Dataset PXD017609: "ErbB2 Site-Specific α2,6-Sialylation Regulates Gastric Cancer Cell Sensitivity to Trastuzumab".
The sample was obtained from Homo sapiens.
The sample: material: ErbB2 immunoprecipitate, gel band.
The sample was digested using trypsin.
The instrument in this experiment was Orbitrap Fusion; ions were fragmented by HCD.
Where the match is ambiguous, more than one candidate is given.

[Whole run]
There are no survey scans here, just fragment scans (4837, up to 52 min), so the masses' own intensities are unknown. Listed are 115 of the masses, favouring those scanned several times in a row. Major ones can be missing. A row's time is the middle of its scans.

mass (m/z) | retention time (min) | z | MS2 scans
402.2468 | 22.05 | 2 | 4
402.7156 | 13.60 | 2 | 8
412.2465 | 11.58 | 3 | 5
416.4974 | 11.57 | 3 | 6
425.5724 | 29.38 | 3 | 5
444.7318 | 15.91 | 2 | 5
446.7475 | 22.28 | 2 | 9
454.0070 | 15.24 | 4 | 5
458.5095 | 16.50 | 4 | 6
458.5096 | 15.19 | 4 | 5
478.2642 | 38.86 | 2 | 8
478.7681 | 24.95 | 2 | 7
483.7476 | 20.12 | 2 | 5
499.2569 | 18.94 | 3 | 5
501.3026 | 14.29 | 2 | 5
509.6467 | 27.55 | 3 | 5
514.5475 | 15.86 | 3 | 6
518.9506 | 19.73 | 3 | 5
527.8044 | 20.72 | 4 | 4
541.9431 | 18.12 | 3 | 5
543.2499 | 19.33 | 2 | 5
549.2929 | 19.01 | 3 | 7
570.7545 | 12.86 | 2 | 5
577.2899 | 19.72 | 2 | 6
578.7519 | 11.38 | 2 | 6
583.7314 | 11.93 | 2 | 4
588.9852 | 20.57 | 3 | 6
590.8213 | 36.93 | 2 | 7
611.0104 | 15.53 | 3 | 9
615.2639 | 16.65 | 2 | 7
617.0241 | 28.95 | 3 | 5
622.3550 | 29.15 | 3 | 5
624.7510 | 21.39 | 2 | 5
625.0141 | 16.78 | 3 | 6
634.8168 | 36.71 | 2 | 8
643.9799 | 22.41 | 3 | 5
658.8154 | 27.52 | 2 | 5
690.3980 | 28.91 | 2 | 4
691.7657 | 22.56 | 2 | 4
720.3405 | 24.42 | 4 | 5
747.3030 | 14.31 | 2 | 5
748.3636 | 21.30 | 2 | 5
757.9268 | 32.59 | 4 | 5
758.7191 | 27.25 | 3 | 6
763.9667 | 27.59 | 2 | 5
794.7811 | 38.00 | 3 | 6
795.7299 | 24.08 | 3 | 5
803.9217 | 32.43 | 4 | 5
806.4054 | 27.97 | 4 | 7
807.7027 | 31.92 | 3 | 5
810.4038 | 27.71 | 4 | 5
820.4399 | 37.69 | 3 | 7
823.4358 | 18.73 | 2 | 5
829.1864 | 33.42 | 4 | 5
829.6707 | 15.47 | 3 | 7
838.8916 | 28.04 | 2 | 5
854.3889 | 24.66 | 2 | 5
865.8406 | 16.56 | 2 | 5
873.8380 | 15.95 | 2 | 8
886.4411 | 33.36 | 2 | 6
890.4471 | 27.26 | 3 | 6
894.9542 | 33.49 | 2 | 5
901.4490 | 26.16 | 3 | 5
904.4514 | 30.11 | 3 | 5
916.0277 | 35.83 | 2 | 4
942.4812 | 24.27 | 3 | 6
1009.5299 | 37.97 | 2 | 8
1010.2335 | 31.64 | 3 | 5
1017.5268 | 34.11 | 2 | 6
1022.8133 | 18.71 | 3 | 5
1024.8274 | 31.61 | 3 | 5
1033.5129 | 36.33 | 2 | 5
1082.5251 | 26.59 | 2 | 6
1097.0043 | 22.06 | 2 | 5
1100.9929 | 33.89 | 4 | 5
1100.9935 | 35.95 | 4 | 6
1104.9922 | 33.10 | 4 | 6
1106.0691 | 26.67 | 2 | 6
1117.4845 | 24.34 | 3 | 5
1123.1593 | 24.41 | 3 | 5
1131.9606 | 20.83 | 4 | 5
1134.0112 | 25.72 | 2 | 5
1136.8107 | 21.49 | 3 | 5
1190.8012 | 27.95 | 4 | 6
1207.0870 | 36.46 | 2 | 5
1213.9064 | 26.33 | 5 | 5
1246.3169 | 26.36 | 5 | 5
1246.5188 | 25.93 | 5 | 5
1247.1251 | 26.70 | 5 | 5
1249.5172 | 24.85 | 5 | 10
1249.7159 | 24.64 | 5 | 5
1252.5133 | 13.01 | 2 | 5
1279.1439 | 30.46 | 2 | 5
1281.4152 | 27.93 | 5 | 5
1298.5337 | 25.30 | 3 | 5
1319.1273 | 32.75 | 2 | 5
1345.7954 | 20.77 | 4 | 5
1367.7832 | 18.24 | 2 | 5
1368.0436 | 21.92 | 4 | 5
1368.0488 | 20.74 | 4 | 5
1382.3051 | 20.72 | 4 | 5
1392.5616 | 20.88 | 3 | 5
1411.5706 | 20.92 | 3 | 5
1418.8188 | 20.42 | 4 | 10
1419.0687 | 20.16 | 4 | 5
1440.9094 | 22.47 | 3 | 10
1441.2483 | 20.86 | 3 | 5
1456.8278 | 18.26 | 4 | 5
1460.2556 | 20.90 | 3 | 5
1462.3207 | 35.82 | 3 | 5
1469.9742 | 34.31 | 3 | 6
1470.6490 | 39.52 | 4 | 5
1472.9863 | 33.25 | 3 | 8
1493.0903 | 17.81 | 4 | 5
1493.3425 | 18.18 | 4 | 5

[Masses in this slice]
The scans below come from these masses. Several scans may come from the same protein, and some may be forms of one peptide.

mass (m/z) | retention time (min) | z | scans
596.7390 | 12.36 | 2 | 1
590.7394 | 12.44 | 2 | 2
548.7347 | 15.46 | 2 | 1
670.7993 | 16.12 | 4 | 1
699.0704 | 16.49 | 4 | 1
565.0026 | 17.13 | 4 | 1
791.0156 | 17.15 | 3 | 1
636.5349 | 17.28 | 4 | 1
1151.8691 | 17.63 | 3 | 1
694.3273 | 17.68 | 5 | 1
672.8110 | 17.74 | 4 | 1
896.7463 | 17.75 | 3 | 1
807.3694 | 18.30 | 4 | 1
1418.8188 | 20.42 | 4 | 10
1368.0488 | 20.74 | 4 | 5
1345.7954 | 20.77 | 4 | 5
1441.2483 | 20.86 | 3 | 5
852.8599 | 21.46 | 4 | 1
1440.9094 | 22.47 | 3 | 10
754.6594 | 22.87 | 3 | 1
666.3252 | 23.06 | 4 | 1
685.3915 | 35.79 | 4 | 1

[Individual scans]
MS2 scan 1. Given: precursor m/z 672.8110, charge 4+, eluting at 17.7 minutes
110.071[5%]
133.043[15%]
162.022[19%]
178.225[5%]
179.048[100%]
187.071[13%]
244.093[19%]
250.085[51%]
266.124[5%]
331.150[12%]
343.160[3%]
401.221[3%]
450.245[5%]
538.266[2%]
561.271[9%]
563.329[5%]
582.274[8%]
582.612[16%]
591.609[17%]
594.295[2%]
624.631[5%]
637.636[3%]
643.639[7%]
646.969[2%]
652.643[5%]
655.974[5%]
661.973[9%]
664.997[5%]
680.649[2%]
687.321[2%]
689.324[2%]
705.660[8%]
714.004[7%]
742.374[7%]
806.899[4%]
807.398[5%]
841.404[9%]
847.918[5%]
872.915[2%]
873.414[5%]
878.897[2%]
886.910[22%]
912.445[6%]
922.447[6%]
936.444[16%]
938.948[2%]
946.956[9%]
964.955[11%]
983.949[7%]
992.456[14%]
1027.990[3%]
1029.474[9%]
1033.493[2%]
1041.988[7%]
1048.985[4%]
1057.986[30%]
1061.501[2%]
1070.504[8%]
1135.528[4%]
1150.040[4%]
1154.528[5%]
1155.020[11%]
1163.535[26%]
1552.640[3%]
Assignments: 179.048: y1 +C[Carbamidomethyl] | 250.085: y2 +A | 847.918: b15^2+ | 912.445: b16^2+ +E | 992.456: b17^2+ +C[Carbamidomethyl] | 661.973: b17^3+ | 1041.988: b18^2+ +V | 1070.504: b19^2+ +G | 714.004: b19^3+ | 1163.535: b21^2+ +EG | 331.150: b3-H2O | 983.949: b17-NH3^2+ | 1061.501: b19-H2O^2+ | 1154.528: b21-H2O^2+ | 1155.020: b21-NH3^2+ | 187.071: int GE | 244.093: int GEG | 266.124: int HQ | 343.160: int VGEG | 450.245: int HQAL | 110.071: Imm-H | 133.043: Imm-C(cam)
Rank 1: NPHQALLHTANRPEDEC[Carbamidomethyl]VGEGLAC[Carbamidomethyl] - 0.90
From: Receptor tyrosine-protein kinase erbB-2 (ERBB2, P04626)

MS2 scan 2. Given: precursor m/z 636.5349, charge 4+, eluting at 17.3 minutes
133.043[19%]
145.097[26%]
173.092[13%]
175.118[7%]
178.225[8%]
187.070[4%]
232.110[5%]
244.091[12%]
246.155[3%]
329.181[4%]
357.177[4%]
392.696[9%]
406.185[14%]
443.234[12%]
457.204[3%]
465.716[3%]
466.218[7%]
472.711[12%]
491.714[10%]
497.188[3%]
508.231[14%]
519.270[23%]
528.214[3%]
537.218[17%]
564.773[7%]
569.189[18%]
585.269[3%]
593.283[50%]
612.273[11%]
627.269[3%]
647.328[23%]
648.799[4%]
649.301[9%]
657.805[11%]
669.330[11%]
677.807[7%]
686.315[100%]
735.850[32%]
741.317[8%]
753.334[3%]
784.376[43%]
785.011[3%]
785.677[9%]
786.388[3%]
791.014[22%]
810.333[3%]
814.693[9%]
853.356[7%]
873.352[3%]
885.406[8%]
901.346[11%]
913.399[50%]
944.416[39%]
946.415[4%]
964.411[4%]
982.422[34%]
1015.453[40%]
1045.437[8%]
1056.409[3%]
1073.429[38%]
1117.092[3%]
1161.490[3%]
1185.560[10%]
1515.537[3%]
Assignments: 175.118: y1 +R | 246.155: y2 +A | 406.185: y3 +C[Carbamidomethyl] | 519.270: y4 +L | 647.328: y5 +Q | 392.696: y6^2+ +H | 944.416: y7 +C[Carbamidomethyl] | 472.711: y7^2+ | 1015.453: y8 +A | 508.231: y8^2+ | 564.773: y9^2+ +L | 1185.560: y10 +G | 593.283: y10^2+ | 657.805: y11^2+ +E | 686.315: y12^2+ +G | 735.850: y13^2+ +V | 791.014: y20^3+ | 814.693: y21^3+ +A | 173.092: b2 +TA | 443.234: b4 +NR | 669.330: b6 +PE | 913.399: b8 +DE | 457.204: b8^2+ | 1073.429: b9 +C[Carbamidomethyl] | 537.218: b9^2+ | 648.799: y11-H2O^2+ | 677.807: y12-NH3^2+ | 1056.409: b9-NH3 | 528.214: b9-H2O^2+ | 145.097: a2 | 885.406: a8 | 1045.437: a9 | 187.070: int GE | 244.091: int GEG | 357.177: int GEGL | 497.188: int AC[Carbamidomethyl]HQ | 133.043: Imm-C(cam)
Rank 1: TANRPEDEC[Carbamidomethyl]VGEGLAC[Carbamidomethyl]HQLC[Carbamidomethyl]AR - 0.99
From: Receptor tyrosine-protein kinase erbB-2 (ERBB2, P04626)

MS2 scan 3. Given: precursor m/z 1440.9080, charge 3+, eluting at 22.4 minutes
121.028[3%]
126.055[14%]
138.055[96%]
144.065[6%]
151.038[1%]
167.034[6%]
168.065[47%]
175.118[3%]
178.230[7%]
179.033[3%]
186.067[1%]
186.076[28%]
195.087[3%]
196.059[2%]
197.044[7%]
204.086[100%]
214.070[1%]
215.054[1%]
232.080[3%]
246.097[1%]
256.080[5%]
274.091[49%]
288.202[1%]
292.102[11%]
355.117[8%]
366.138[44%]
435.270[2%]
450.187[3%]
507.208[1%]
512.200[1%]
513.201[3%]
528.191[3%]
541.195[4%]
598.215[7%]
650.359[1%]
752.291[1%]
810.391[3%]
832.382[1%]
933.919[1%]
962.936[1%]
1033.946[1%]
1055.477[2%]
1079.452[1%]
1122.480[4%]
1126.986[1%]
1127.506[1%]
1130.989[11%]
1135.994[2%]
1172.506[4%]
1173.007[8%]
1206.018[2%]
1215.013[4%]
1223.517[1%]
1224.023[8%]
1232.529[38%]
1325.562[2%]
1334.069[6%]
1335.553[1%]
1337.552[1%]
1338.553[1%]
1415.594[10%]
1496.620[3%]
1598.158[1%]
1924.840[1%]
Assignments: 175.118: y1 +R | 288.202: y2 +L | 435.270: y3 +F | 650.359: y5 +SQ | 810.391: y6 +C[Carbamidomethyl] | 832.382: y14^2+ | 1033.946: y17^2+ +C[Carbamidomethyl]WG | 195.087: b2 +GH | 355.117: b3 +C[Carbamidomethyl] | 541.195: b4 +W | 598.215: b5 +G | 752.291: b7 +PG | 1337.552: b12 | 513.201: a4 | 138.055: HexNAc fragment oxonium | 144.065: HexNAc fragment oxonium | 168.065: HexNAc-2H2O oxonium | 186.076: HexNAc-H2O oxonium | 204.086: HexNAc oxonium | 274.091: NeuAc-H2O oxonium | 292.102: NeuAc oxonium | 366.138: HexHexNAc oxonium | 512.200: HexHexNAcFuc oxonium | 528.191: Hex2HexNAc oxonium | 1130.989: Y0^2+ | 1232.529: Y1^2+ | 1334.069: Y2^2+ | 1338.553: b12 isotope
Rank 1: GHC[Carbamidomethyl]WGPGPTQC[Carbamidomethyl]VN[Glycan:HexNAc4Hex5Fuc1NeuAc1]C[Carbamidomethyl]SQFLR - 0.90
From: Receptor tyrosine-protein kinase erbB-2 (ERBB2, P04626)

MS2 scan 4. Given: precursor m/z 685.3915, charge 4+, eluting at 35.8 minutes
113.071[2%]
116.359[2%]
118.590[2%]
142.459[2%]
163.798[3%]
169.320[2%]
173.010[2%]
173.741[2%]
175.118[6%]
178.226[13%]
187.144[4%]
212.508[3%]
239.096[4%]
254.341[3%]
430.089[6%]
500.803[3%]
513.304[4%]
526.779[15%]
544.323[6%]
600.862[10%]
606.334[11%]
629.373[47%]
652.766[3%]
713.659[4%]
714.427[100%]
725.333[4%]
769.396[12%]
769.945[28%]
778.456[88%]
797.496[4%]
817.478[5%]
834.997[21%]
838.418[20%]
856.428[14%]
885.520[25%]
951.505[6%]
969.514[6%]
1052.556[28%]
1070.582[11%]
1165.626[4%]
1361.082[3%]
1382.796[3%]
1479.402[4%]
Assignments: 175.118: y1 +R | 500.803: y8^2+ | 544.323: y9^2+ +S | 600.862: y10^2+ +I | 629.373: y11^2+ +G | 714.427: y13^2+ +GL | 778.456: y14^2+ +Q | 834.997: y15^2+ +L | 885.520: y16^2+ +T | 606.334: b6 | 769.396: b7 +Y | 856.428: b8 +S | 969.514: b9 +L | 797.496: y7-NH3 | 769.945: y14-NH3^2+ | 838.418: b8-H2O | 951.505: b9-H2O | 1052.556: b10-H2O | 526.779: b10-H2O^2+ | 1165.626: b11-H2O
Rank 1: ILHNGAYSLTLQGLGISWLGLRSLR - 0.99
From: Receptor tyrosine-protein kinase erbB-2 (ERBB2, P04626)

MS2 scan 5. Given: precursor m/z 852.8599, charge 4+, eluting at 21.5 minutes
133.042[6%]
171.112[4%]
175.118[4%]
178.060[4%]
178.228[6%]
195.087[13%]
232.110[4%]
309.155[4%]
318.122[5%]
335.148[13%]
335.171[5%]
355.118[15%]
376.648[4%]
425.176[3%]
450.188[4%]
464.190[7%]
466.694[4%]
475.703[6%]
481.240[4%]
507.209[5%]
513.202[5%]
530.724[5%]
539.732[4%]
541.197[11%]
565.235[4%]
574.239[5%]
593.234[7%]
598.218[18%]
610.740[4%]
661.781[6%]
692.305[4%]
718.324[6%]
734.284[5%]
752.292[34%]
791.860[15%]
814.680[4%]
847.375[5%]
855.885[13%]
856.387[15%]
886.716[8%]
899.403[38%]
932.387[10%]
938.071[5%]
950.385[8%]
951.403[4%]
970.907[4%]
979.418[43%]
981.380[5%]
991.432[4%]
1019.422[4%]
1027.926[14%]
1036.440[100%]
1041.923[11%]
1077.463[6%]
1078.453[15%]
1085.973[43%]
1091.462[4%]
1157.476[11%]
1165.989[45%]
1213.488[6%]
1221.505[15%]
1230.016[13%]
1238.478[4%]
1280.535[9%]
Assignments: 175.118: y1 +R | 335.148: y2 +C[Carbamidomethyl] | 464.190: y3 +E | 593.234: y4 +E | 692.305: y5 +V | 981.380: y7 +EC[Carbamidomethyl] | 661.781: y10^2+ +RGQ | 718.324: y11^2+ +L | 791.860: y12^2+ +F | 855.885: y13^2+ +Q | 899.403: y14^2+ +S | 979.418: y15^2+ +C[Carbamidomethyl] | 1036.440: y16^2+ +N | 1085.973: y17^2+ +V | 1165.989: y18^2+ +C[Carbamidomethyl] | 1230.016: y19^2+ +Q | 1280.535: y20^2+ +T | 195.087: b2 +GH | 355.118: b3 +C[Carbamidomethyl] | 178.060: b3^2+ | 541.197: b4 +W | 598.218: b5 +G | 752.292: b7 +PG | 376.648: b7^2+ | 425.176: b8^2+ +P | 950.385: b9 +T | 475.703: b9^2+ | 1078.453: b10 +Q | 539.732: b10^2+ | 1238.478: b11 +C[Carbamidomethyl] | 318.122: y2-NH3 | 847.375: y13-NH3^2+ | 970.907: y15-NH3^2+ | 1027.926: y16-NH3^2+ | 1077.463: y17-NH3^2+ | 1157.476: y18-NH3^2+ | 1221.505: y19-NH3^2+ | 734.284: b7-H2O | 932.387: b9-H2O | 466.694: b9-H2O^2+ | 530.724: b10-H2O^2+ | 610.740: b11-H2O^2+ | 513.202: a4 | 309.155: int GPGP | 481.240: int PGPTQ | 133.042: Imm-C(cam) | 856.387: y13^2+ isotope
Rank 1: GHC[Carbamidomethyl]WGPGPTQC[Carbamidomethyl]VNC[Carbamidomethyl]SQFLRGQEC[Carbamidomethyl]VEEC[Carbamidomethyl]R - 0.99
From: Receptor tyrosine-protein kinase erbB-2 (ERBB2, P04626)

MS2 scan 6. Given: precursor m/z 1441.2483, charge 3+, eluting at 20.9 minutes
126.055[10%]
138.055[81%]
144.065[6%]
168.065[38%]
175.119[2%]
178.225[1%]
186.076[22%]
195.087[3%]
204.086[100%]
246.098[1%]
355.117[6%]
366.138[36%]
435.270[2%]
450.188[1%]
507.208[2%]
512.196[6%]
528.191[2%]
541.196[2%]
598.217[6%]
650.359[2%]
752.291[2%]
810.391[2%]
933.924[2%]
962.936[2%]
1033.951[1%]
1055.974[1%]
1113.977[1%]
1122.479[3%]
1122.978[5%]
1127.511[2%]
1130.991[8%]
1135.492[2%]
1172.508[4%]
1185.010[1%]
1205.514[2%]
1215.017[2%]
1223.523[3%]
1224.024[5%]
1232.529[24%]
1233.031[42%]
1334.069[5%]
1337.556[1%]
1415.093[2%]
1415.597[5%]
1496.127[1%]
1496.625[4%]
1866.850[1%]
Assignments: 175.119: y1 +R | 435.270: y3 +FL | 650.359: y5 +SQ | 810.391: y6 +C[Carbamidomethyl] | 1033.951: y17^2+ | 195.087: b2 +GH | 355.117: b3 +C[Carbamidomethyl] | 541.196: b4 +W | 598.217: b5 +G | 752.291: b7 +PG | 1337.556: b12 | 138.055: HexNAc fragment oxonium | 144.065: HexNAc fragment oxonium | 168.065: HexNAc-2H2O oxonium | 186.076: HexNAc-H2O oxonium | 204.086: HexNAc oxonium | 366.138: HexHexNAc oxonium | 512.196: HexHexNAcFuc oxonium | 528.191: Hex2HexNAc oxonium | 1130.991: Y0^2+ | 1232.529: Y1^2+ | 1334.069: Y2^2+ | 1415.093: Y3^2+ | 1496.127: Y4^2+ | 1233.031: Y1^2+ isotope | 1415.597: Y3^2+ isotope | 1496.625: Y4^2+ isotope
Rank 1: GHC[Carbamidomethyl]WGPGPTQC[Carbamidomethyl]VNC[Carbamidomethyl]SQFLR carrying about 2061 Da of N-glycan of unsettled composition - 0.90
From: Receptor tyrosine-protein kinase erbB-2 (ERBB2, P04626)

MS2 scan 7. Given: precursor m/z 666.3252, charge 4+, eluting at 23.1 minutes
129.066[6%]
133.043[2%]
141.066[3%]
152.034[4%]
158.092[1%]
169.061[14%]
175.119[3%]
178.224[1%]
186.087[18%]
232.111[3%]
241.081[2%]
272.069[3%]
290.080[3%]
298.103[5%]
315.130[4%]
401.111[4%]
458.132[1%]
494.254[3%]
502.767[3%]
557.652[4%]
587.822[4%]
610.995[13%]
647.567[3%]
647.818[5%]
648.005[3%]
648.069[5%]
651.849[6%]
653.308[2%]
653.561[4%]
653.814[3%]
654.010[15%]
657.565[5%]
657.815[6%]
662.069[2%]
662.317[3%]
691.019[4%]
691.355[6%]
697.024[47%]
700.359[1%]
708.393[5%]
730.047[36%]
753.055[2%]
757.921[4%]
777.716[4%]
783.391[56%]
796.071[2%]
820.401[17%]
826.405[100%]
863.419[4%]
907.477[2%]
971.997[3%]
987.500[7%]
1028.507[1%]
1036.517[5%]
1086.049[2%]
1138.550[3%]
Assignments: 175.119: y1 +R | 907.477: y7 | 502.767: y8^2+ +P | 587.822: y10^2+ +GL | 651.849: y11^2+ +Q | 708.393: y12^2+ +L | 757.921: y13^2+ +V | 557.652: y14^3+ +R | 610.995: y15^3+ +C[Carbamidomethyl] | 654.010: y16^3+ +E | 697.024: y17^3+ +E | 730.047: y18^3+ +V | 783.391: y19^3+ +C[Carbamidomethyl] | 826.405: y20^3+ +E | 186.087: b2 +GQ | 315.130: b3 +E | 987.500: y8-NH3 | 494.254: y8-NH3^2+ | 971.997: y16-NH3^2+ | 1036.517: y17-NH3^2+ | 1086.049: y18-NH3^2+ | 169.061: b2-NH3 | 298.103: b3-NH3 | 458.132: b4-NH3 | 158.092: a2 | 662.069: precursor-NH3^4+ | 272.069: int EC[Carbamidomethyl]-H2O | 290.080: int EC[Carbamidomethyl] | 133.043: Imm-C(cam) | 662.317: precursor-NH3^4+ isotope
Rank 1: GQEC[Carbamidomethyl]VEEC[Carbamidomethyl]RVLQGLPREYVNAR - 0.99
From: Receptor tyrosine-protein kinase erbB-2 (ERBB2, P04626)

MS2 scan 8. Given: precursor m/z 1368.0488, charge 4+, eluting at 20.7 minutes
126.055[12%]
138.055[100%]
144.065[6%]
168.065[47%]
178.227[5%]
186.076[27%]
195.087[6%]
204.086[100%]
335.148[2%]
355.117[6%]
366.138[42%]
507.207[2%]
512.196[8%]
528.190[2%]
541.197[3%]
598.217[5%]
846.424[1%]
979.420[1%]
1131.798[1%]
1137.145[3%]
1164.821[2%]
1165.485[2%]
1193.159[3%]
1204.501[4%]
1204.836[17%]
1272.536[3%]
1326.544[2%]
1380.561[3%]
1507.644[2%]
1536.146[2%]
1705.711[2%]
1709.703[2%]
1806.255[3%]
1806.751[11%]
Assignments: none
Rank 1: unassigned

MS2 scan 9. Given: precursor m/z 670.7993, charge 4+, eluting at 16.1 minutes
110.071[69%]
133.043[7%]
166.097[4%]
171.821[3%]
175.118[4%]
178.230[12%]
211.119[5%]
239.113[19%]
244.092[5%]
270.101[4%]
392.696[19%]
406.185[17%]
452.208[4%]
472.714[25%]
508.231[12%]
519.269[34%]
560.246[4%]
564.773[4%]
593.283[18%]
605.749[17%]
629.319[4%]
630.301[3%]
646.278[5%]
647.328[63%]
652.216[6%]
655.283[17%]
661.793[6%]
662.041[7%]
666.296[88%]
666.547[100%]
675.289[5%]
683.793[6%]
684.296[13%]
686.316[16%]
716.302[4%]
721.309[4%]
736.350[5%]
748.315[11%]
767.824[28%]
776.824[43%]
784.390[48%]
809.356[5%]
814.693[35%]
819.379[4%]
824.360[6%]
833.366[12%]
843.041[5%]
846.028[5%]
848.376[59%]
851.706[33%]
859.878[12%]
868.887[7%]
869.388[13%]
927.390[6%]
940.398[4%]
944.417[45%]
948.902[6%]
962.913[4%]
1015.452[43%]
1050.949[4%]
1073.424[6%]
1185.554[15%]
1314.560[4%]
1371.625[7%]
Compared with scan 2, the neutral mass is about 137.06 Da heavier. The peaks in common include scan 2's y7^2+, y8, y8^2+, y9^2+, y10, y10^2+, y12^2+ and y21^3+. Moved by the same mass, divided by the ion's charge: that scan's b9^2+ to 605.749 (b10^2+ here).
Assignments: 175.118: y1 +R | 406.185: y3 +C[Carbamidomethyl]A | 519.269: y4 +L | 647.328: y5 +Q | 784.390: y6 +H | 392.696: y6^2+ | 944.417: y7 +C[Carbamidomethyl] | 472.714: y7^2+ | 1015.452: y8 +A | 508.231: y8^2+ | 564.773: y9^2+ +L | 1185.554: y10 +G | 593.283: y10^2+ | 1371.625: y12 +GE | 686.316: y12^2+ | 1050.949: y18^2+ | 814.693: y21^3+ +ANR | 848.376: y22^3+ +T | 239.113: b2 +HT | 605.749: b10^2+ | 655.283: b11^2+ +V | 683.793: b12^2+ +G | 748.315: b13^2+ +E | 776.824: b14^2+ +G | 833.366: b15^2+ +L | 868.887: b16^2+ +A | 948.902: b17^2+ +C[Carbamidomethyl] | 721.309: b19^3+ +HQ | 630.301: y5-NH3 | 927.390: y7-NH3 | 452.208: b8-H2O^2+ | 646.278: b11-H2O^2+ | 767.824: b14-H2O^2+ | 824.360: b15-H2O^2+ | 859.878: b16-H2O^2+ | 211.119: a2 | 666.296: precursor-H2O^4+ | 666.547: precursor-NH3^4+ | 244.092: int GEG | 110.071: Imm-H | 133.043: Imm-C(cam) | 869.388: b16^2+ isotope
Rank 1: HTANRPEDEC[Carbamidomethyl]VGEGLAC[Carbamidomethyl]HQLC[Carbamidomethyl]AR - 0.99
From: Receptor tyrosine-protein kinase erbB-2 (ERBB2, P04626)

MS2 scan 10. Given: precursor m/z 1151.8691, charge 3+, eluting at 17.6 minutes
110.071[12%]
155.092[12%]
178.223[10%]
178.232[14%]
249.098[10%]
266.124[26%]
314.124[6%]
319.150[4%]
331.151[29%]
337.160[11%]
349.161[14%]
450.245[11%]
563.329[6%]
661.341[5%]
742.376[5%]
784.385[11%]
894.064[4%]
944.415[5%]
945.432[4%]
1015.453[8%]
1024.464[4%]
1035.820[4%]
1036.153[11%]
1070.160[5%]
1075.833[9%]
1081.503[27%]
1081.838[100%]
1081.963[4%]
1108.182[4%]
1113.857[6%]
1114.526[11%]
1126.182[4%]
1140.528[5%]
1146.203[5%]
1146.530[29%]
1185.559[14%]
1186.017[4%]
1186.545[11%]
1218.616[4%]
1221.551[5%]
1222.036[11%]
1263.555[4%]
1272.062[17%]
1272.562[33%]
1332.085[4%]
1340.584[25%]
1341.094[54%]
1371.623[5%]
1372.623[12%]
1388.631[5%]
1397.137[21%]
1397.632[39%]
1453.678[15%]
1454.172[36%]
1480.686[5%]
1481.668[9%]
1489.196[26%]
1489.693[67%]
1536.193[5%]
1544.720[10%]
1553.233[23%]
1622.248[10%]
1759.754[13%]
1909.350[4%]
Relative to scan 9, this peptide measures about 773.42 Da heavier. The peaks in common include scan 9's y6, y7, y8, y10 and y12.
Assignments: 784.385: y6 | 944.415: y7 +C[Carbamidomethyl] | 1015.453: y8 +A | 1185.559: y10 +GL | 1371.623: y12 +GE | 1759.754: y15 +EC[Carbamidomethyl]V | 1186.017: y20^2+ | 1221.551: y21^2+ +A | 1272.062: y22^2+ +T | 1340.584: y23^2+ +H | 1397.137: y24^2+ +L | 1453.678: y25^2+ +L | 1489.196: y26^2+ +A | 1553.233: y27^2+ +Q | 1035.820: y27^3+ | 1081.503: y28^3+ +H | 1113.857: y29^3+ +P | 349.161: b3 +NPH | 661.341: b6 +QAL | 1263.555: y22-NH3^2+ | 1332.085: y23-NH3^2+ | 1388.631: y24-NH3^2+ | 1480.686: y26-NH3^2+ | 1544.720: y27-NH3^2+ | 331.151: b3-H2O | 1146.203: precursor-NH3^3+ | 337.160: int HQA | 450.245: int HQAL | 110.071: Imm-H | 1036.153: y27^3+ isotope | 1081.838: y28^3+ isotope | 1272.562: y22^2+ isotope | 1341.094: y23^2+ isotope | 1397.632: y24^2+ isotope | 1454.172: y25^2+ isotope | 1489.693: y26^2+ isotope
Rank 1: NPHQALLHTANRPEDEC[Carbamidomethyl]VGEGLAC[Carbamidomethyl]HQLC[Carbamidomethyl]AR - 0.90
From: Receptor tyrosine-protein kinase erbB-2 (ERBB2, P04626)

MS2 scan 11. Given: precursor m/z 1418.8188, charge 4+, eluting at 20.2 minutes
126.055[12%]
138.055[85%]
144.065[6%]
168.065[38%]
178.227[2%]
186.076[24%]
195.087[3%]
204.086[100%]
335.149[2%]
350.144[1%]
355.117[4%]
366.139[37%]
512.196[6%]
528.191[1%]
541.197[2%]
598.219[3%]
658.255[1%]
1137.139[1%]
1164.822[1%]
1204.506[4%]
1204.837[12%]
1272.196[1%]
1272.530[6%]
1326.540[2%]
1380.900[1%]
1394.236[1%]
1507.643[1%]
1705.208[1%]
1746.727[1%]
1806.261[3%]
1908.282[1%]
Assignments: none
Rank 1: no reliable match

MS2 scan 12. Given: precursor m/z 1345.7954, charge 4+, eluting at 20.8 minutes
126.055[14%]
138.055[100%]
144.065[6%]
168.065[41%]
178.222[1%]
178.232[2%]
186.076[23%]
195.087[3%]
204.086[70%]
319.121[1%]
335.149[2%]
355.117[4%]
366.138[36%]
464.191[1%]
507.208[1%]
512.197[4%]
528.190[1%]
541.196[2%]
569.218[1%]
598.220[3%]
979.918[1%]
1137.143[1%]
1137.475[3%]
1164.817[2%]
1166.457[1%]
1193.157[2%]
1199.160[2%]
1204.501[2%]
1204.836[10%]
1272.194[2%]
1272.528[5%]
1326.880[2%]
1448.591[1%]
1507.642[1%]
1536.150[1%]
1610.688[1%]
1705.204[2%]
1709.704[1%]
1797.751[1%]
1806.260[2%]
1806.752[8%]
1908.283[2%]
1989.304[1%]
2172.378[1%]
Assignments: 335.149: y2 +C[Carbamidomethyl]R | 464.191: y3 +E | 1166.457: y9 | 195.087: b2 +GH | 355.117: b3 +C[Carbamidomethyl] | 541.196: b4 +W | 598.220: b5 +G | 138.055: HexNAc fragment oxonium | 144.065: HexNAc fragment oxonium | 168.065: HexNAc-2H2O oxonium | 186.076: HexNAc-H2O oxonium | 204.086: HexNAc oxonium | 366.138: HexHexNAc oxonium | 512.197: HexHexNAcFuc oxonium | 528.190: Hex2HexNAc oxonium | 1204.501: Y1^3+ | 1272.194: Y2^3+ | 1806.260: Y1^2+ | 1204.836: Y1^3+ isotope | 1272.528: Y2^3+ isotope | 1806.752: Y1^2+ isotope
Rank 1: GHC[Carbamidomethyl]WGPGPTQC[Carbamidomethyl]VN[Glycan:HexNAc5Hex5Fuc1]C[Carbamidomethyl]SQFLRGQEC[Carbamidomethyl]VEEC[Carbamidomethyl]R - 0.90
From: Receptor tyrosine-protein kinase erbB-2 (ERBB2, P04626)

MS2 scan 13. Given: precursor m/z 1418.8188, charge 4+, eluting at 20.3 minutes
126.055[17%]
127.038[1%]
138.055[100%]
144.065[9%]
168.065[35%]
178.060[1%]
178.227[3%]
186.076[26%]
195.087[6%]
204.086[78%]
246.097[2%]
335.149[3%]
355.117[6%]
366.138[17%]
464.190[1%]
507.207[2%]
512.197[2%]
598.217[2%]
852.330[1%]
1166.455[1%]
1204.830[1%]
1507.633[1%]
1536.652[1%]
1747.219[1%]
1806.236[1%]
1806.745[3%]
Assignments: none
Rank 1: not identified

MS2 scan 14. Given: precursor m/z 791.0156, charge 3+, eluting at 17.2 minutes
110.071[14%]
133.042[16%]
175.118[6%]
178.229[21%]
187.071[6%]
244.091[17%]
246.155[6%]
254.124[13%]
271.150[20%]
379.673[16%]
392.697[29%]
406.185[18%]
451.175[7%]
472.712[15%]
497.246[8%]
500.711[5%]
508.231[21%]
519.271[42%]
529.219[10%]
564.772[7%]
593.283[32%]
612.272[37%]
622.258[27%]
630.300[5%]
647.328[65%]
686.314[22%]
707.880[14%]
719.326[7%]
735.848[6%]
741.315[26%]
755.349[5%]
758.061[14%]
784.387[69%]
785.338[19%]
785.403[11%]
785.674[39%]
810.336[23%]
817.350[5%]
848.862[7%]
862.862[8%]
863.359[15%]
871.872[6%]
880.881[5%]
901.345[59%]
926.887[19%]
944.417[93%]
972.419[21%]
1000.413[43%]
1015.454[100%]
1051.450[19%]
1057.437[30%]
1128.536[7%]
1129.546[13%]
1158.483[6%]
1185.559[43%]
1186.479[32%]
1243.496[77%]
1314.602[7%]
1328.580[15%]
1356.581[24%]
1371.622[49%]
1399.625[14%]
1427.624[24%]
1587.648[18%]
Relative to scan 2, this peptide measures about 172.09 Da lighter. The peaks in common include that scan's y7^2+, y8, y8^2+, y9^2+, y10, y10^2+, y12^2+ and y13^2+. Moved by the same mass, divided by the ion's charge: scan 2's b4 to 271.150 (b2 here), b6 to 497.246 (b4 here), b8 to 741.315 (b6 here), b9 to 901.345 (b7 here), b9^2+ to 451.175 (b7^2+ here).
Assignments: 175.118: y1 +R | 246.155: y2 +A | 406.185: y3 +C[Carbamidomethyl] | 519.271: y4 +L | 647.328: y5 +Q | 784.387: y6 +H | 392.697: y6^2+ | 944.417: y7 +C[Carbamidomethyl] | 472.712: y7^2+ | 1015.454: y8 +A | 508.231: y8^2+ | 1128.536: y9 +L | 564.772: y9^2+ | 1185.559: y10 +G | 593.283: y10^2+ | 1314.602: y11 +E | 1371.622: y12 +G | 686.314: y12^2+ | 735.848: y13^2+ +V | 271.150: b2 +NR | 497.246: b4 +PE | 612.272: b5 +D | 741.315: b6 +E | 901.345: b7 +C[Carbamidomethyl] | 451.175: b7^2+ | 1000.413: b8 +V | 500.711: b8^2+ | 1057.437: b9 +G | 529.219: b9^2+ | 1186.479: b10 +E | 1243.496: b11 +G | 622.258: b11^2+ | 1356.581: b12 +L | 1427.624: b13 +A | 1587.648: b14 +C[Carbamidomethyl] | 862.862: b15^2+ +H | 926.887: b16^2+ +Q | 630.300: y5-NH3 | 871.872: y15-NH3^2+ | 254.124: b2-NH3 | 972.419: a8 | 1158.483: a10 | 1328.580: a12 | 1399.625: a13 | 785.338: precursor-NH3^3+ | 187.071: int GE | 244.091: int GEG | 110.071: Imm-H | 133.042: Imm-C(cam) | 785.674: precursor-NH3^3+ isotope | 863.359: b15^2+ isotope
Rank 1: NRPEDEC[Carbamidomethyl]VGEGLAC[Carbamidomethyl]HQLC[Carbamidomethyl]AR - 0.99
From: Receptor tyrosine-protein kinase erbB-2 (ERBB2, P04626)

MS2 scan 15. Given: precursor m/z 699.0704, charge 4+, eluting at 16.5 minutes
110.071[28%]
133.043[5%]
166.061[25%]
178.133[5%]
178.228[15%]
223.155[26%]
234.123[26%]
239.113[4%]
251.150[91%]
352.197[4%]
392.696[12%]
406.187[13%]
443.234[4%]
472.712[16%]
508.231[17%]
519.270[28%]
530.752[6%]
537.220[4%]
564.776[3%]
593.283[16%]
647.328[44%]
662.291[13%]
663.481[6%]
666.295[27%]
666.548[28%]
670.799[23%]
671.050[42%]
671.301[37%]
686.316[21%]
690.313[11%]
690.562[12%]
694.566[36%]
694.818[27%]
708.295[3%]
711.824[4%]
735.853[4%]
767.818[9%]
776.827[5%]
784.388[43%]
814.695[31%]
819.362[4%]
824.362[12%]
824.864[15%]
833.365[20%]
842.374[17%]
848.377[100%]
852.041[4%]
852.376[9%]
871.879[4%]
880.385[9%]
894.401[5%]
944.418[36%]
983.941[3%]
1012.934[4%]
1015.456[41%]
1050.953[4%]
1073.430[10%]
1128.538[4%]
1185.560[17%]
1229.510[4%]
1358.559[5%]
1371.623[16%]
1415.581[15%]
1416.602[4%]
Compared with scan 9, the neutral mass is about 113.08 Da heavier. Recurring here: scan 9's y9^2+, y10, y10^2+, y12, y12^2+, y18^2+, y21^3+ and y22^3+. Shifted by that mass, divided by the ion's charge: that scan's b2 to 352.197 (b3 here), b10^2+ to 662.291 (b11^2+ here), b11^2+ to 711.824 (b12^2+ here), b14^2+ to 833.365 (b15^2+ here).
Assignments: 406.187: y3 +C[Carbamidomethyl]AR | 519.270: y4 +L | 647.328: y5 +Q | 784.388: y6 +H | 392.696: y6^2+ | 944.418: y7 +C[Carbamidomethyl] | 472.712: y7^2+ | 1015.456: y8 +A | 508.231: y8^2+ | 1128.538: y9 +L | 564.776: y9^2+ | 1185.560: y10 +G | 593.283: y10^2+ | 1371.623: y12 +GE | 686.316: y12^2+ | 735.853: y13^2+ +V | 880.385: y15^2+ +EC[Carbamidomethyl] | 1050.953: y18^2+ +PED | 814.695: y21^3+ +ANR | 848.377: y22^3+ +T | 670.799: y23^4+ +H | 251.150: b2 +LH | 352.197: b3 +T | 662.291: b11^2+ | 711.824: b12^2+ +V | 833.365: b15^2+ +GEG | 871.879: y15-NH3^2+ | 824.362: b15-H2O^2+ | 223.155: a2 | 694.566: precursor-H2O^4+ | 694.818: precursor-NH3^4+ | 239.113: int HT | 443.234: int TANR | 110.071: Imm-H | 133.043: Imm-C(cam) | 671.050: y23^4+ isotope | 671.301: y23^4+ 2nd isotope | 824.864: b15-H2O^2+ isotope
Rank 1: LHTANRPEDEC[Carbamidomethyl]VGEGLAC[Carbamidomethyl]HQLC[Carbamidomethyl]AR - 0.99
From: Receptor tyrosine-protein kinase erbB-2 (ERBB2, P04626)

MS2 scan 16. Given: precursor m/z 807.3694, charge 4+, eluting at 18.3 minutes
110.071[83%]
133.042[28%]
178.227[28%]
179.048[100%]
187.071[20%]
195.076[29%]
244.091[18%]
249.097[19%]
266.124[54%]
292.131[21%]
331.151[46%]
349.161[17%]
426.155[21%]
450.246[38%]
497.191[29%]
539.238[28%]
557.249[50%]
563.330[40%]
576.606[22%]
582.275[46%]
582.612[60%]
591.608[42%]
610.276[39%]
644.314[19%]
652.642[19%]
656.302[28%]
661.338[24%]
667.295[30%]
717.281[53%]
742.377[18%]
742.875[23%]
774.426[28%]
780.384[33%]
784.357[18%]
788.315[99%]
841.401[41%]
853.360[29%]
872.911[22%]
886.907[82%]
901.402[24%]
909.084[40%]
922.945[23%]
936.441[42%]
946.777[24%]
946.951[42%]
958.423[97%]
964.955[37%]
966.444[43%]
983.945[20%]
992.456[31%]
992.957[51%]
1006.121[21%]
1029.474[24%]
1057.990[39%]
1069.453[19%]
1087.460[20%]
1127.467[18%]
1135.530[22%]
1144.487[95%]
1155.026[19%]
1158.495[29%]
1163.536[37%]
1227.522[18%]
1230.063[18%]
Relative to scan 10, this peptide measures about 227.14 Da lighter. Shared peaks include that scan's b3 and b6. Moved by the same mass: that scan's y6 to 557.249 (y4 here), y7 to 717.281 (y5 here), y8 to 788.315 (y6 here), y10 to 958.423 (y8 here), y12 to 1144.487 (y10 here).
Assignments: 179.048: y1 +C[Carbamidomethyl] | 292.131: y2 +L | 557.249: y4 +HQ | 717.281: y5 +C[Carbamidomethyl] | 788.315: y6 +A | 901.402: y7 +L | 958.423: y8 +G | 1087.460: y9 +E | 1144.487: y10 +G | 1158.495: y20^2+ | 349.161: b3 +NPH | 661.338: b6 +QAL | 774.426: b7 +L | 992.456: b17^2+ | 1163.536: b21^2+ | 539.238: y4-H2O | 1069.453: y9-H2O | 1127.467: y10-NH3 | 195.076: b2-NH3 | 331.151: b3-H2O | 644.314: b6-NH3 | 983.945: b17-NH3^2+ | 1155.026: b21-NH3^2+ | 187.071: int GE | 244.091: int GEG | 266.124: int HQ | 426.155: int C[Carbamidomethyl]HQ | 450.246: int HQAL | 497.191: int AC[Carbamidomethyl]HQ | 110.071: Imm-H | 133.042: Imm-C(cam) | 992.957: b17^2+ isotope
Rank 1: NPHQALLHTANRPEDEC[Carbamidomethyl]VGEGLAC[Carbamidomethyl]HQLC[Carbamidomethyl] - 0.99
From: Receptor tyrosine-protein kinase erbB-2 (ERBB2, P04626)

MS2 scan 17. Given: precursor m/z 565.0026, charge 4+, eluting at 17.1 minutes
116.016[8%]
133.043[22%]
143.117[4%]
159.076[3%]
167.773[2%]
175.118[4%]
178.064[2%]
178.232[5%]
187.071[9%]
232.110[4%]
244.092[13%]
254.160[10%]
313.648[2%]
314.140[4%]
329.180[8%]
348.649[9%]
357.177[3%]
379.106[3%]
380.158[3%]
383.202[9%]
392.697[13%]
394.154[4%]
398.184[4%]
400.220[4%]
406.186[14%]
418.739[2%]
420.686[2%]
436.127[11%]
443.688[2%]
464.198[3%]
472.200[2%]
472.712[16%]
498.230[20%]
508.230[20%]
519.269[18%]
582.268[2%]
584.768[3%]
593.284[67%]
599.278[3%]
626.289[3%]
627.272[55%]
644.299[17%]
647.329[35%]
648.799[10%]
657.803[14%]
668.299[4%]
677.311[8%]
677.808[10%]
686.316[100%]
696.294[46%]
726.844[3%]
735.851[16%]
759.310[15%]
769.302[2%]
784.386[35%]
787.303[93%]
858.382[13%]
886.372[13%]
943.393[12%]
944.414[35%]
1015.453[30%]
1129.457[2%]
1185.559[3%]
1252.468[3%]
Against scan 14, this peptide measures about 114.04 Da lighter. The peaks in common include scan 14's y7, y7^2+, y8, y8^2+, y10, y10^2+, y12^2+ and y13^2+. Shifted by that mass, divided by the ion's charge: scan 14's b4 to 383.202 (b3 here), b5 to 498.230 (b4 here), b6 to 627.272 (b5 here), b7 to 787.303 (b6 here), b7^2+ to 394.154 (b6^2+ here).
Assignments: 175.118: y1 +R | 406.186: y3 +C[Carbamidomethyl]A | 519.269: y4 +L | 647.329: y5 +Q | 784.386: y6 +H | 392.697: y6^2+ | 944.414: y7 +C[Carbamidomethyl] | 472.712: y7^2+ | 1015.453: y8 +A | 508.230: y8^2+ | 1185.559: y10 +GL | 593.284: y10^2+ | 657.803: y11^2+ +E | 686.316: y12^2+ +G | 735.851: y13^2+ +V | 254.160: b2 +RP | 383.202: b3 +E | 498.230: b4 +D | 627.272: b5 +E | 314.140: b5^2+ | 787.303: b6 +C[Carbamidomethyl] | 394.154: b6^2+ | 886.372: b7 +V | 443.688: b7^2+ | 943.393: b8 +G | 472.200: b8^2+ | 1129.457: b10 +EG | 464.198: y7-NH3^2+ | 584.768: y10-NH3^2+ | 648.799: y11-H2O^2+ | 677.311: y12-H2O^2+ | 677.808: y12-NH3^2+ | 726.844: y13-H2O^2+ | 599.278: a5 | 759.310: a6 | 159.076: int GE-CO | 187.071: int GE | 244.092: int GEG | 357.177: int GEGL | 133.043: Imm-C(cam)
Rank 1: RPEDEC[Carbamidomethyl]VGEGLAC[Carbamidomethyl]HQLC[Carbamidomethyl]AR - 0.99
From: Receptor tyrosine-protein kinase erbB-2 (ERBB2, P04626)

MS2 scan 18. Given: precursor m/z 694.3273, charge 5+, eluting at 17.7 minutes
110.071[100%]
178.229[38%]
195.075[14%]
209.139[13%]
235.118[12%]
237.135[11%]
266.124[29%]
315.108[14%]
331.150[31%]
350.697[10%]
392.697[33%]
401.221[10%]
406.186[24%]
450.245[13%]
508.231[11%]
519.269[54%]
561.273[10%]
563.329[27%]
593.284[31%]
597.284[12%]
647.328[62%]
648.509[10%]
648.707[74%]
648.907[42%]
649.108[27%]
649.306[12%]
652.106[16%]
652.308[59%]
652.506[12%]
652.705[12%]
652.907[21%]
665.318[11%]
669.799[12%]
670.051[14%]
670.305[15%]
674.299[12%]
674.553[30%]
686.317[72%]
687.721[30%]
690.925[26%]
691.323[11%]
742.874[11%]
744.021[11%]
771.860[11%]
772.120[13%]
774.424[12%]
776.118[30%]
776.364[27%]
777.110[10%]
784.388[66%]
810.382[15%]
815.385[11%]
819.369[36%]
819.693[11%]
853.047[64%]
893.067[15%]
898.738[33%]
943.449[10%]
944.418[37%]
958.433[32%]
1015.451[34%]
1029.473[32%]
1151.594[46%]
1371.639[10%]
Assignments: 406.186: y3 +C[Carbamidomethyl]AR | 519.269: y4 +L | 647.328: y5 +Q | 784.388: y6 +H | 392.697: y6^2+ | 944.418: y7 +C[Carbamidomethyl] | 1015.451: y8 +A | 508.231: y8^2+ | 593.284: y10^2+ +GL | 1371.639: y12 +GE | 686.317: y12^2+ | 819.369: y21^3+ | 853.047: y22^3+ +T | 898.738: y23^3+ +H | 652.106: y28^5+ | 774.424: b7 | 195.075: b2-NH3 | 331.150: b3-H2O | 690.925: precursor-NH3^5+ | 235.118: int PH | 266.124: int HQ | 450.245: int HQAL | 110.071: Imm-H | 652.308: y28^5+ isotope | 652.506: y28^5+ 2nd isotope | 652.705: y28^5+ 3rd isotope
Rank 1: NPHQALLHTANRPE[Methyl]DEC[Carbamidomethyl]VGEGLAC[Carbamidomethyl]HQLC[Carbamidomethyl]AR - 0.15; else NPHQALLHTANRPEDE[Methyl]C[Carbamidomethyl]VGEGLAC[Carbamidomethyl]HQLC[Carbamidomethyl]AR - 0.15; else something else - 0.70
Positional isomers that this scan does not fully resolve.
From: Receptor tyrosine-protein kinase erbB-2 (ERBB2, P04626), if the peptide is right

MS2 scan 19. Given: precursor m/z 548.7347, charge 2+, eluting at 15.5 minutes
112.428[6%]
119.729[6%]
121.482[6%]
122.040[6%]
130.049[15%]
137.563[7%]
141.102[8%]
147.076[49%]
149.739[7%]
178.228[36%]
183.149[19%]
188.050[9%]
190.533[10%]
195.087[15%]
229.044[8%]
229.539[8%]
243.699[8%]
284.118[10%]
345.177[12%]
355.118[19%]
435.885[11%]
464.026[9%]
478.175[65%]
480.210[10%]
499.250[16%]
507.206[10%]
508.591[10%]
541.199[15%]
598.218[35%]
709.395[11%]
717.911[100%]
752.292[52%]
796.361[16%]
Against scan 5, the neutral mass is about 2311.96 Da lighter. Shared peaks include that scan's b2, b3, b4, b5 and b7.
Assignments: 147.076: y1 +Q | 345.177: y3 +PT | 499.250: y5 +PG | 195.087: b2 +GH | 355.118: b3 +C[Carbamidomethyl] | 541.199: b4 +W | 598.218: b5 +G | 752.292: b7 +PG | 130.049: y1-NH3
Rank 1: GHC[Carbamidomethyl]WGPGPTQ - 0.99
From: Receptor tyrosine-protein kinase erbB-2 (ERBB2, P04626)

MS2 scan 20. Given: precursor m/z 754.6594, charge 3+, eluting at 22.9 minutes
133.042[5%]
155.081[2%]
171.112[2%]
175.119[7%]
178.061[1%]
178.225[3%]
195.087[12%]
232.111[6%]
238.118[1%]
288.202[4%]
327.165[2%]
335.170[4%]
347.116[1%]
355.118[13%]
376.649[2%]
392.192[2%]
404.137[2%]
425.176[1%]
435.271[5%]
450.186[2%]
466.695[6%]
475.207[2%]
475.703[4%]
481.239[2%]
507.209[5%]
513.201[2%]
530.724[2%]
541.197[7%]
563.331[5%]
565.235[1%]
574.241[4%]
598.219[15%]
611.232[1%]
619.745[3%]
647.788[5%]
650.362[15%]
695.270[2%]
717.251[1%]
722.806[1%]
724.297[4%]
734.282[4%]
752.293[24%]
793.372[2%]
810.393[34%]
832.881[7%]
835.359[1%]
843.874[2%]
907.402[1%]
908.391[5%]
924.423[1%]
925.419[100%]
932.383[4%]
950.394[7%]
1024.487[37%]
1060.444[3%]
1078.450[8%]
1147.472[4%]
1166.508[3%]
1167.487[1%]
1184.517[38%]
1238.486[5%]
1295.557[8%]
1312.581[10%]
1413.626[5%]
Relative to scan 5, this peptide measures about 1146.45 Da lighter. Recurring here: that scan's b7, b7^2+, b8^2+, b9, b9^2+, b10, b11 and y1.
Assignments: 175.119: y1 +R | 288.202: y2 +L | 435.271: y3 +F | 563.331: y4 +Q | 650.362: y5 +S | 810.393: y6 +C[Carbamidomethyl] | 925.419: y7 +N[Deamidated] | 1024.487: y8 +V | 1184.517: y9 +C[Carbamidomethyl] | 1312.581: y10 +Q | 1413.626: y11 +T | 832.881: y14^2+ +PGP | 195.087: b2 +GH | 355.118: b3 +C[Carbamidomethyl] | 178.061: b3^2+ | 541.197: b4 +W | 598.219: b5 +G | 695.270: b6 +P | 752.293: b7 +G | 376.649: b7^2+ | 425.176: b8^2+ +P | 950.394: b9 +T | 475.703: b9^2+ | 1078.450: b10 +Q | 1238.486: b11 +C[Carbamidomethyl] | 619.745: b11^2+ | 793.372: y6-NH3 | 907.402: y7-H2O | 908.391: y7-NH3 | 1166.508: y9-H2O | 1167.487: y9-NH3 | 1295.557: y10-NH3 | 647.788: y10-H2O^2+ | 734.282: b7-H2O | 932.383: b9-H2O | 466.695: b9-H2O^2+ | 1060.444: b10-H2O | 530.724: b10-H2O^2+ | 611.232: b11-NH3^2+ | 513.201: a4 | 724.297: a7 | 155.081: int GP | 327.165: int PTQ | 347.116: int C[Carbamidomethyl]W | 404.137: int C[Carbamidomethyl]WG | 481.239: int PGPTQ | 133.042: Imm-C(cam)
Rank 1: GHC[Carbamidomethyl]WGPGPTQC[Carbamidomethyl]VN[Deamidated]C[Carbamidomethyl]SQFLR - 0.99
From: Receptor tyrosine-protein kinase erbB-2 (ERBB2, P04626)

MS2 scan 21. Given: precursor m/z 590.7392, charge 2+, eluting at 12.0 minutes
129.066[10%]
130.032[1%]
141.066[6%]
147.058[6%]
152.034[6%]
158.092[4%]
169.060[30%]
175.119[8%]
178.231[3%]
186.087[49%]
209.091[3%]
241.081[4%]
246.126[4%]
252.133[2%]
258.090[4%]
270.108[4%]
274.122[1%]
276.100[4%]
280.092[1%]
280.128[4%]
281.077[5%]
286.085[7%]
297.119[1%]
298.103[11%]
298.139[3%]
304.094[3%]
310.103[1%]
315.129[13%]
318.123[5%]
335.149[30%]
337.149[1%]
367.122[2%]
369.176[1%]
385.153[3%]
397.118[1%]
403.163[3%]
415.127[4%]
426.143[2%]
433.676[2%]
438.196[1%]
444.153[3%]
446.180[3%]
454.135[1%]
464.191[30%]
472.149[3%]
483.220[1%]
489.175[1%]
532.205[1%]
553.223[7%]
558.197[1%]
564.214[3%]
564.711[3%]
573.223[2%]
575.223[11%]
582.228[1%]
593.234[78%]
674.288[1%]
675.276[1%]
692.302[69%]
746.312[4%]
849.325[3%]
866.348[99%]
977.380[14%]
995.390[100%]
Against scan 7, the neutral mass is about 1481.81 Da lighter. Recurring here: scan 7's b2, b3 and y1.
Assignments: 175.119: y1 +R | 335.149: y2 +C[Carbamidomethyl] | 464.191: y3 +E | 593.234: y4 +E | 297.119: y4^2+ | 692.302: y5 +V | 866.348: y6 +C[Propionamide] | 433.676: y6^2+ | 995.390: y7 +E | 186.087: b2 +GQ | 315.129: b3 +E | 489.175: b4 +C[Propionamide] | 318.123: y2-NH3 | 446.180: y3-H2O | 575.223: y4-H2O | 674.288: y5-H2O | 675.276: y5-NH3 | 849.325: y6-NH3 | 977.380: y7-H2O | 553.223: y8-H2O^2+ | 169.060: b2-NH3 | 298.103: b3-NH3 | 472.149: b4-NH3 | 158.092: a2 | 582.228: precursor-NH3^2+ | 246.126: int C[Propionamide]V-CO | 274.122: int C[Propionamide]V | 276.100: int EC[Propionamide]-CO | 286.085: int EC[Propionamide]-H2O | 304.094: int EC[Propionamide] | 385.153: int EC[Propionamide]V-H2O | 403.163: int EC[Propionamide]V | 532.205: int EC[Propionamide]VE
Rank 1: GQEC[Propionamide]VEEC[Carbamidomethyl]R - 0.90
From: Receptor tyrosine-protein kinase erbB-2 (ERBB2, P04626)

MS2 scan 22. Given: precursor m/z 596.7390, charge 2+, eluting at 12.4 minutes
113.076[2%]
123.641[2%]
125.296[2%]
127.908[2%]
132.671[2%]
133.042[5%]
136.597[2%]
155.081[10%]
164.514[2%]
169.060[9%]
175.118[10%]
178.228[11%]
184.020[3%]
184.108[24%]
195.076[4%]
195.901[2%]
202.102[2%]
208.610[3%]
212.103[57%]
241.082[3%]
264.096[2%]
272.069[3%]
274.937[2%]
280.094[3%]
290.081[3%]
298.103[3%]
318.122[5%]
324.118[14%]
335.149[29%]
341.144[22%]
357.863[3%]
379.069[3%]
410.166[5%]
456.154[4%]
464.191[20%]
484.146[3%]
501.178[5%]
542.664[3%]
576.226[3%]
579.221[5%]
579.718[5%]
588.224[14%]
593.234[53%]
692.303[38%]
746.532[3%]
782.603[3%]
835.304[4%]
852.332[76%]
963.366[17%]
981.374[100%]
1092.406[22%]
Relative to scan 21, this peptide measures about 12.00 Da heavier. Recurring here: scan 21's y1, y2, y3, y4 and y5. Moved by the same mass: scan 21's b4 to 501.178.
Assignments: 175.118: y1 +R | 335.149: y2 +C[Carbamidomethyl] | 464.191: y3 +E | 593.234: y4 +E | 692.303: y5 +V | 852.332: y6 +C[Carbamidomethyl] | 981.374: y7 +E | 212.103: b2 +[Delta:H(2)C(2)]-GQ | 341.144: b3 +E | 501.178: b4 +C[Carbamidomethyl] | 318.122: y2-NH3 | 835.304: y6-NH3 | 963.366: y7-H2O | 1092.406: y8-NH3 | 195.076: b2-NH3 | 324.118: b3-NH3 | 484.146: b4-NH3 | 184.108: a2 | 588.224: precursor-NH3^2+ | 272.069: int EC[Carbamidomethyl]-H2O | 290.081: int EC[Carbamidomethyl] | 133.042: Imm-C(cam)
Rank 1: [Delta:H(2)C(2)]-GQEC[Carbamidomethyl]VEEC[Carbamidomethyl]R - 0.85; else something else - 0.15
From: Receptor tyrosine-protein kinase erbB-2 (ERBB2, P04626)

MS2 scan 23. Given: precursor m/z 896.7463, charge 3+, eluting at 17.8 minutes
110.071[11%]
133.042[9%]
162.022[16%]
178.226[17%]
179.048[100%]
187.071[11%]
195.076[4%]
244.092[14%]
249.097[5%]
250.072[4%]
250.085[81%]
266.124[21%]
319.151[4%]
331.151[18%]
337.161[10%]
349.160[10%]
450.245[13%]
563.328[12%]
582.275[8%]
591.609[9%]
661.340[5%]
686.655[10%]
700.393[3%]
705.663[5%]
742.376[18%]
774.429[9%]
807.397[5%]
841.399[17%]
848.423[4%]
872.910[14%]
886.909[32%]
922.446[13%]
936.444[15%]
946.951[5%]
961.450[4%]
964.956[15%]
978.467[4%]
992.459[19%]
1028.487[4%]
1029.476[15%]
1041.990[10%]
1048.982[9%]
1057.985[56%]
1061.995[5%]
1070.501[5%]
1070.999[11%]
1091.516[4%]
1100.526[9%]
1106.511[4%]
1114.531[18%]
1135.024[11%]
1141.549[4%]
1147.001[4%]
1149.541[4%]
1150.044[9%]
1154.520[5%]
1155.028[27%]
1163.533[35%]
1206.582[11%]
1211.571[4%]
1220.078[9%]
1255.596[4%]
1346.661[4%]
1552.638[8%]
Same neutral mass as scan 1, in a different charge state and at about the same time. The peaks in common include that scan's b17^2+, b18^2+, b19^2+, b21^2+, y1 and y2.
Assignments: 179.048: y1 +C[Carbamidomethyl] | 250.085: y2 +A | 1070.999: y19^2+ | 1106.511: y20^2+ +A | 349.160: b3 +NPH | 661.340: b6 +QAL | 774.429: b7 +L | 992.459: b17^2+ | 1041.990: b18^2+ +V | 1070.501: b19^2+ +G | 1135.024: b20^2+ +E | 1163.533: b21^2+ +G | 1220.078: b22^2+ +L | 1255.596: b23^2+ +A | 195.076: b2-NH3 | 331.151: b3-H2O | 1061.995: b19-NH3^2+ | 1154.520: b21-H2O^2+ | 1155.028: b21-NH3^2+ | 1211.571: b22-NH3^2+ | 187.071: int GE | 244.092: int GEG | 266.124: int HQ | 337.161: int HQA | 450.245: int HQAL | 110.071: Imm-H | 133.042: Imm-C(cam)
Rank 1: NPHQALLHTANRPEDEC[Carbamidomethyl]VGEGLAC[Carbamidomethyl] - 0.99
From: Receptor tyrosine-protein kinase erbB-2 (ERBB2, P04626)

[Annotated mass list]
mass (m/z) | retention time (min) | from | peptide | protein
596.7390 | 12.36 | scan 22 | [Delta:H(2)C(2)]-GQEC[Carbamidomethyl]VEEC[Carbamidomethyl]R | ERBB2
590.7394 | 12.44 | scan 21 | GQEC[Propionamide]VEEC[Carbamidomethyl]R | ERBB2
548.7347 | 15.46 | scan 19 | GHC[Carbamidomethyl]WGPGPTQ | ERBB2
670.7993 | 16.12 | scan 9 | HTANRPEDEC[Carbamidomethyl]VGEGLAC[Carbamidomethyl]HQLC[Carbamidomethyl]AR | ERBB2
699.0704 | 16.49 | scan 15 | LHTANRPEDEC[Carbamidomethyl]VGEGLAC[Carbamidomethyl]HQLC[Carbamidomethyl]AR | ERBB2
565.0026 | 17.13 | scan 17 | RPEDEC[Carbamidomethyl]VGEGLAC[Carbamidomethyl]HQLC[Carbamidomethyl]AR | ERBB2
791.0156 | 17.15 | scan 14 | NRPEDEC[Carbamidomethyl]VGEGLAC[Carbamidomethyl]HQLC[Carbamidomethyl]AR | ERBB2
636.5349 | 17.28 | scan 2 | TANRPEDEC[Carbamidomethyl]VGEGLAC[Carbamidomethyl]HQLC[Carbamidomethyl]AR | ERBB2
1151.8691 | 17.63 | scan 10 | NPHQALLHTANRPEDEC[Carbamidomethyl]VGEGLAC[Carbamidomethyl]HQLC[Carbamidomethyl]AR | ERBB2
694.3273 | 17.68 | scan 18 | NPHQALLHTANRPE[Methyl]DEC[Carbamidomethyl]VGEGLAC[Carbamidomethyl]HQLC[Carbamidomethyl]AR (only a guess) | ERBB2, if the peptide is right
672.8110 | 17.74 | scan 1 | NPHQALLHTANRPEDEC[Carbamidomethyl]VGEGLAC[Carbamidomethyl] | ERBB2
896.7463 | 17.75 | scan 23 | NPHQALLHTANRPEDEC[Carbamidomethyl]VGEGLAC[Carbamidomethyl] | ERBB2
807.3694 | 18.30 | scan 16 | NPHQALLHTANRPEDEC[Carbamidomethyl]VGEGLAC[Carbamidomethyl]HQLC[Carbamidomethyl] | ERBB2
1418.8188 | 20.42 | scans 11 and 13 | unlabelled | -
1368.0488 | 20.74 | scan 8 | unlabelled | -
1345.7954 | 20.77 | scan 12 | GHC[Carbamidomethyl]WGPGPTQC[Carbamidomethyl]VN[Glycan:HexNAc5Hex5Fuc1]C[Carbamidomethyl]SQFLRGQEC[Carbamidomethyl]VEEC[Carbamidomethyl]R | ERBB2
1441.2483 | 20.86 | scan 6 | GHC[Carbamidomethyl]WGPGPTQC[Carbamidomethyl]VNC[Carbamidomethyl]SQFLR, glycosylated (about 2061 Da of glycan, composition uncertain) | ERBB2
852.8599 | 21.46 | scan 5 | GHC[Carbamidomethyl]WGPGPTQC[Carbamidomethyl]VNC[Carbamidomethyl]SQFLRGQEC[Carbamidomethyl]VEEC[Carbamidomethyl]R | ERBB2
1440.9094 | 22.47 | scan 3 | GHC[Carbamidomethyl]WGPGPTQC[Carbamidomethyl]VN[Glycan:HexNAc4Hex5Fuc1NeuAc1]C[Carbamidomethyl]SQFLR | ERBB2
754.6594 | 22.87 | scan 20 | GHC[Carbamidomethyl]WGPGPTQC[Carbamidomethyl]VN[Deamidated]C[Carbamidomethyl]SQFLR | ERBB2
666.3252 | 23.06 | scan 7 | GQEC[Carbamidomethyl]VEEC[Carbamidomethyl]RVLQGLPREYVNAR | ERBB2
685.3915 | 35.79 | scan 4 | ILHNGAYSLTLQGLGISWLGLRSLR | ERBB2

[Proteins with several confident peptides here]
- Scans 1, 2, 3, 4, 5, 6, 7, 9, 10, 12, 14, 15, 16, 17, 19, 20, 21, 22 and 23: 14 peptides of Receptor tyrosine-protein kinase erbB-2 (ERBB2, P04626). These scans cover residues 435-459 and 488-558 of its 1255 residues. Scan 18 may belong here too.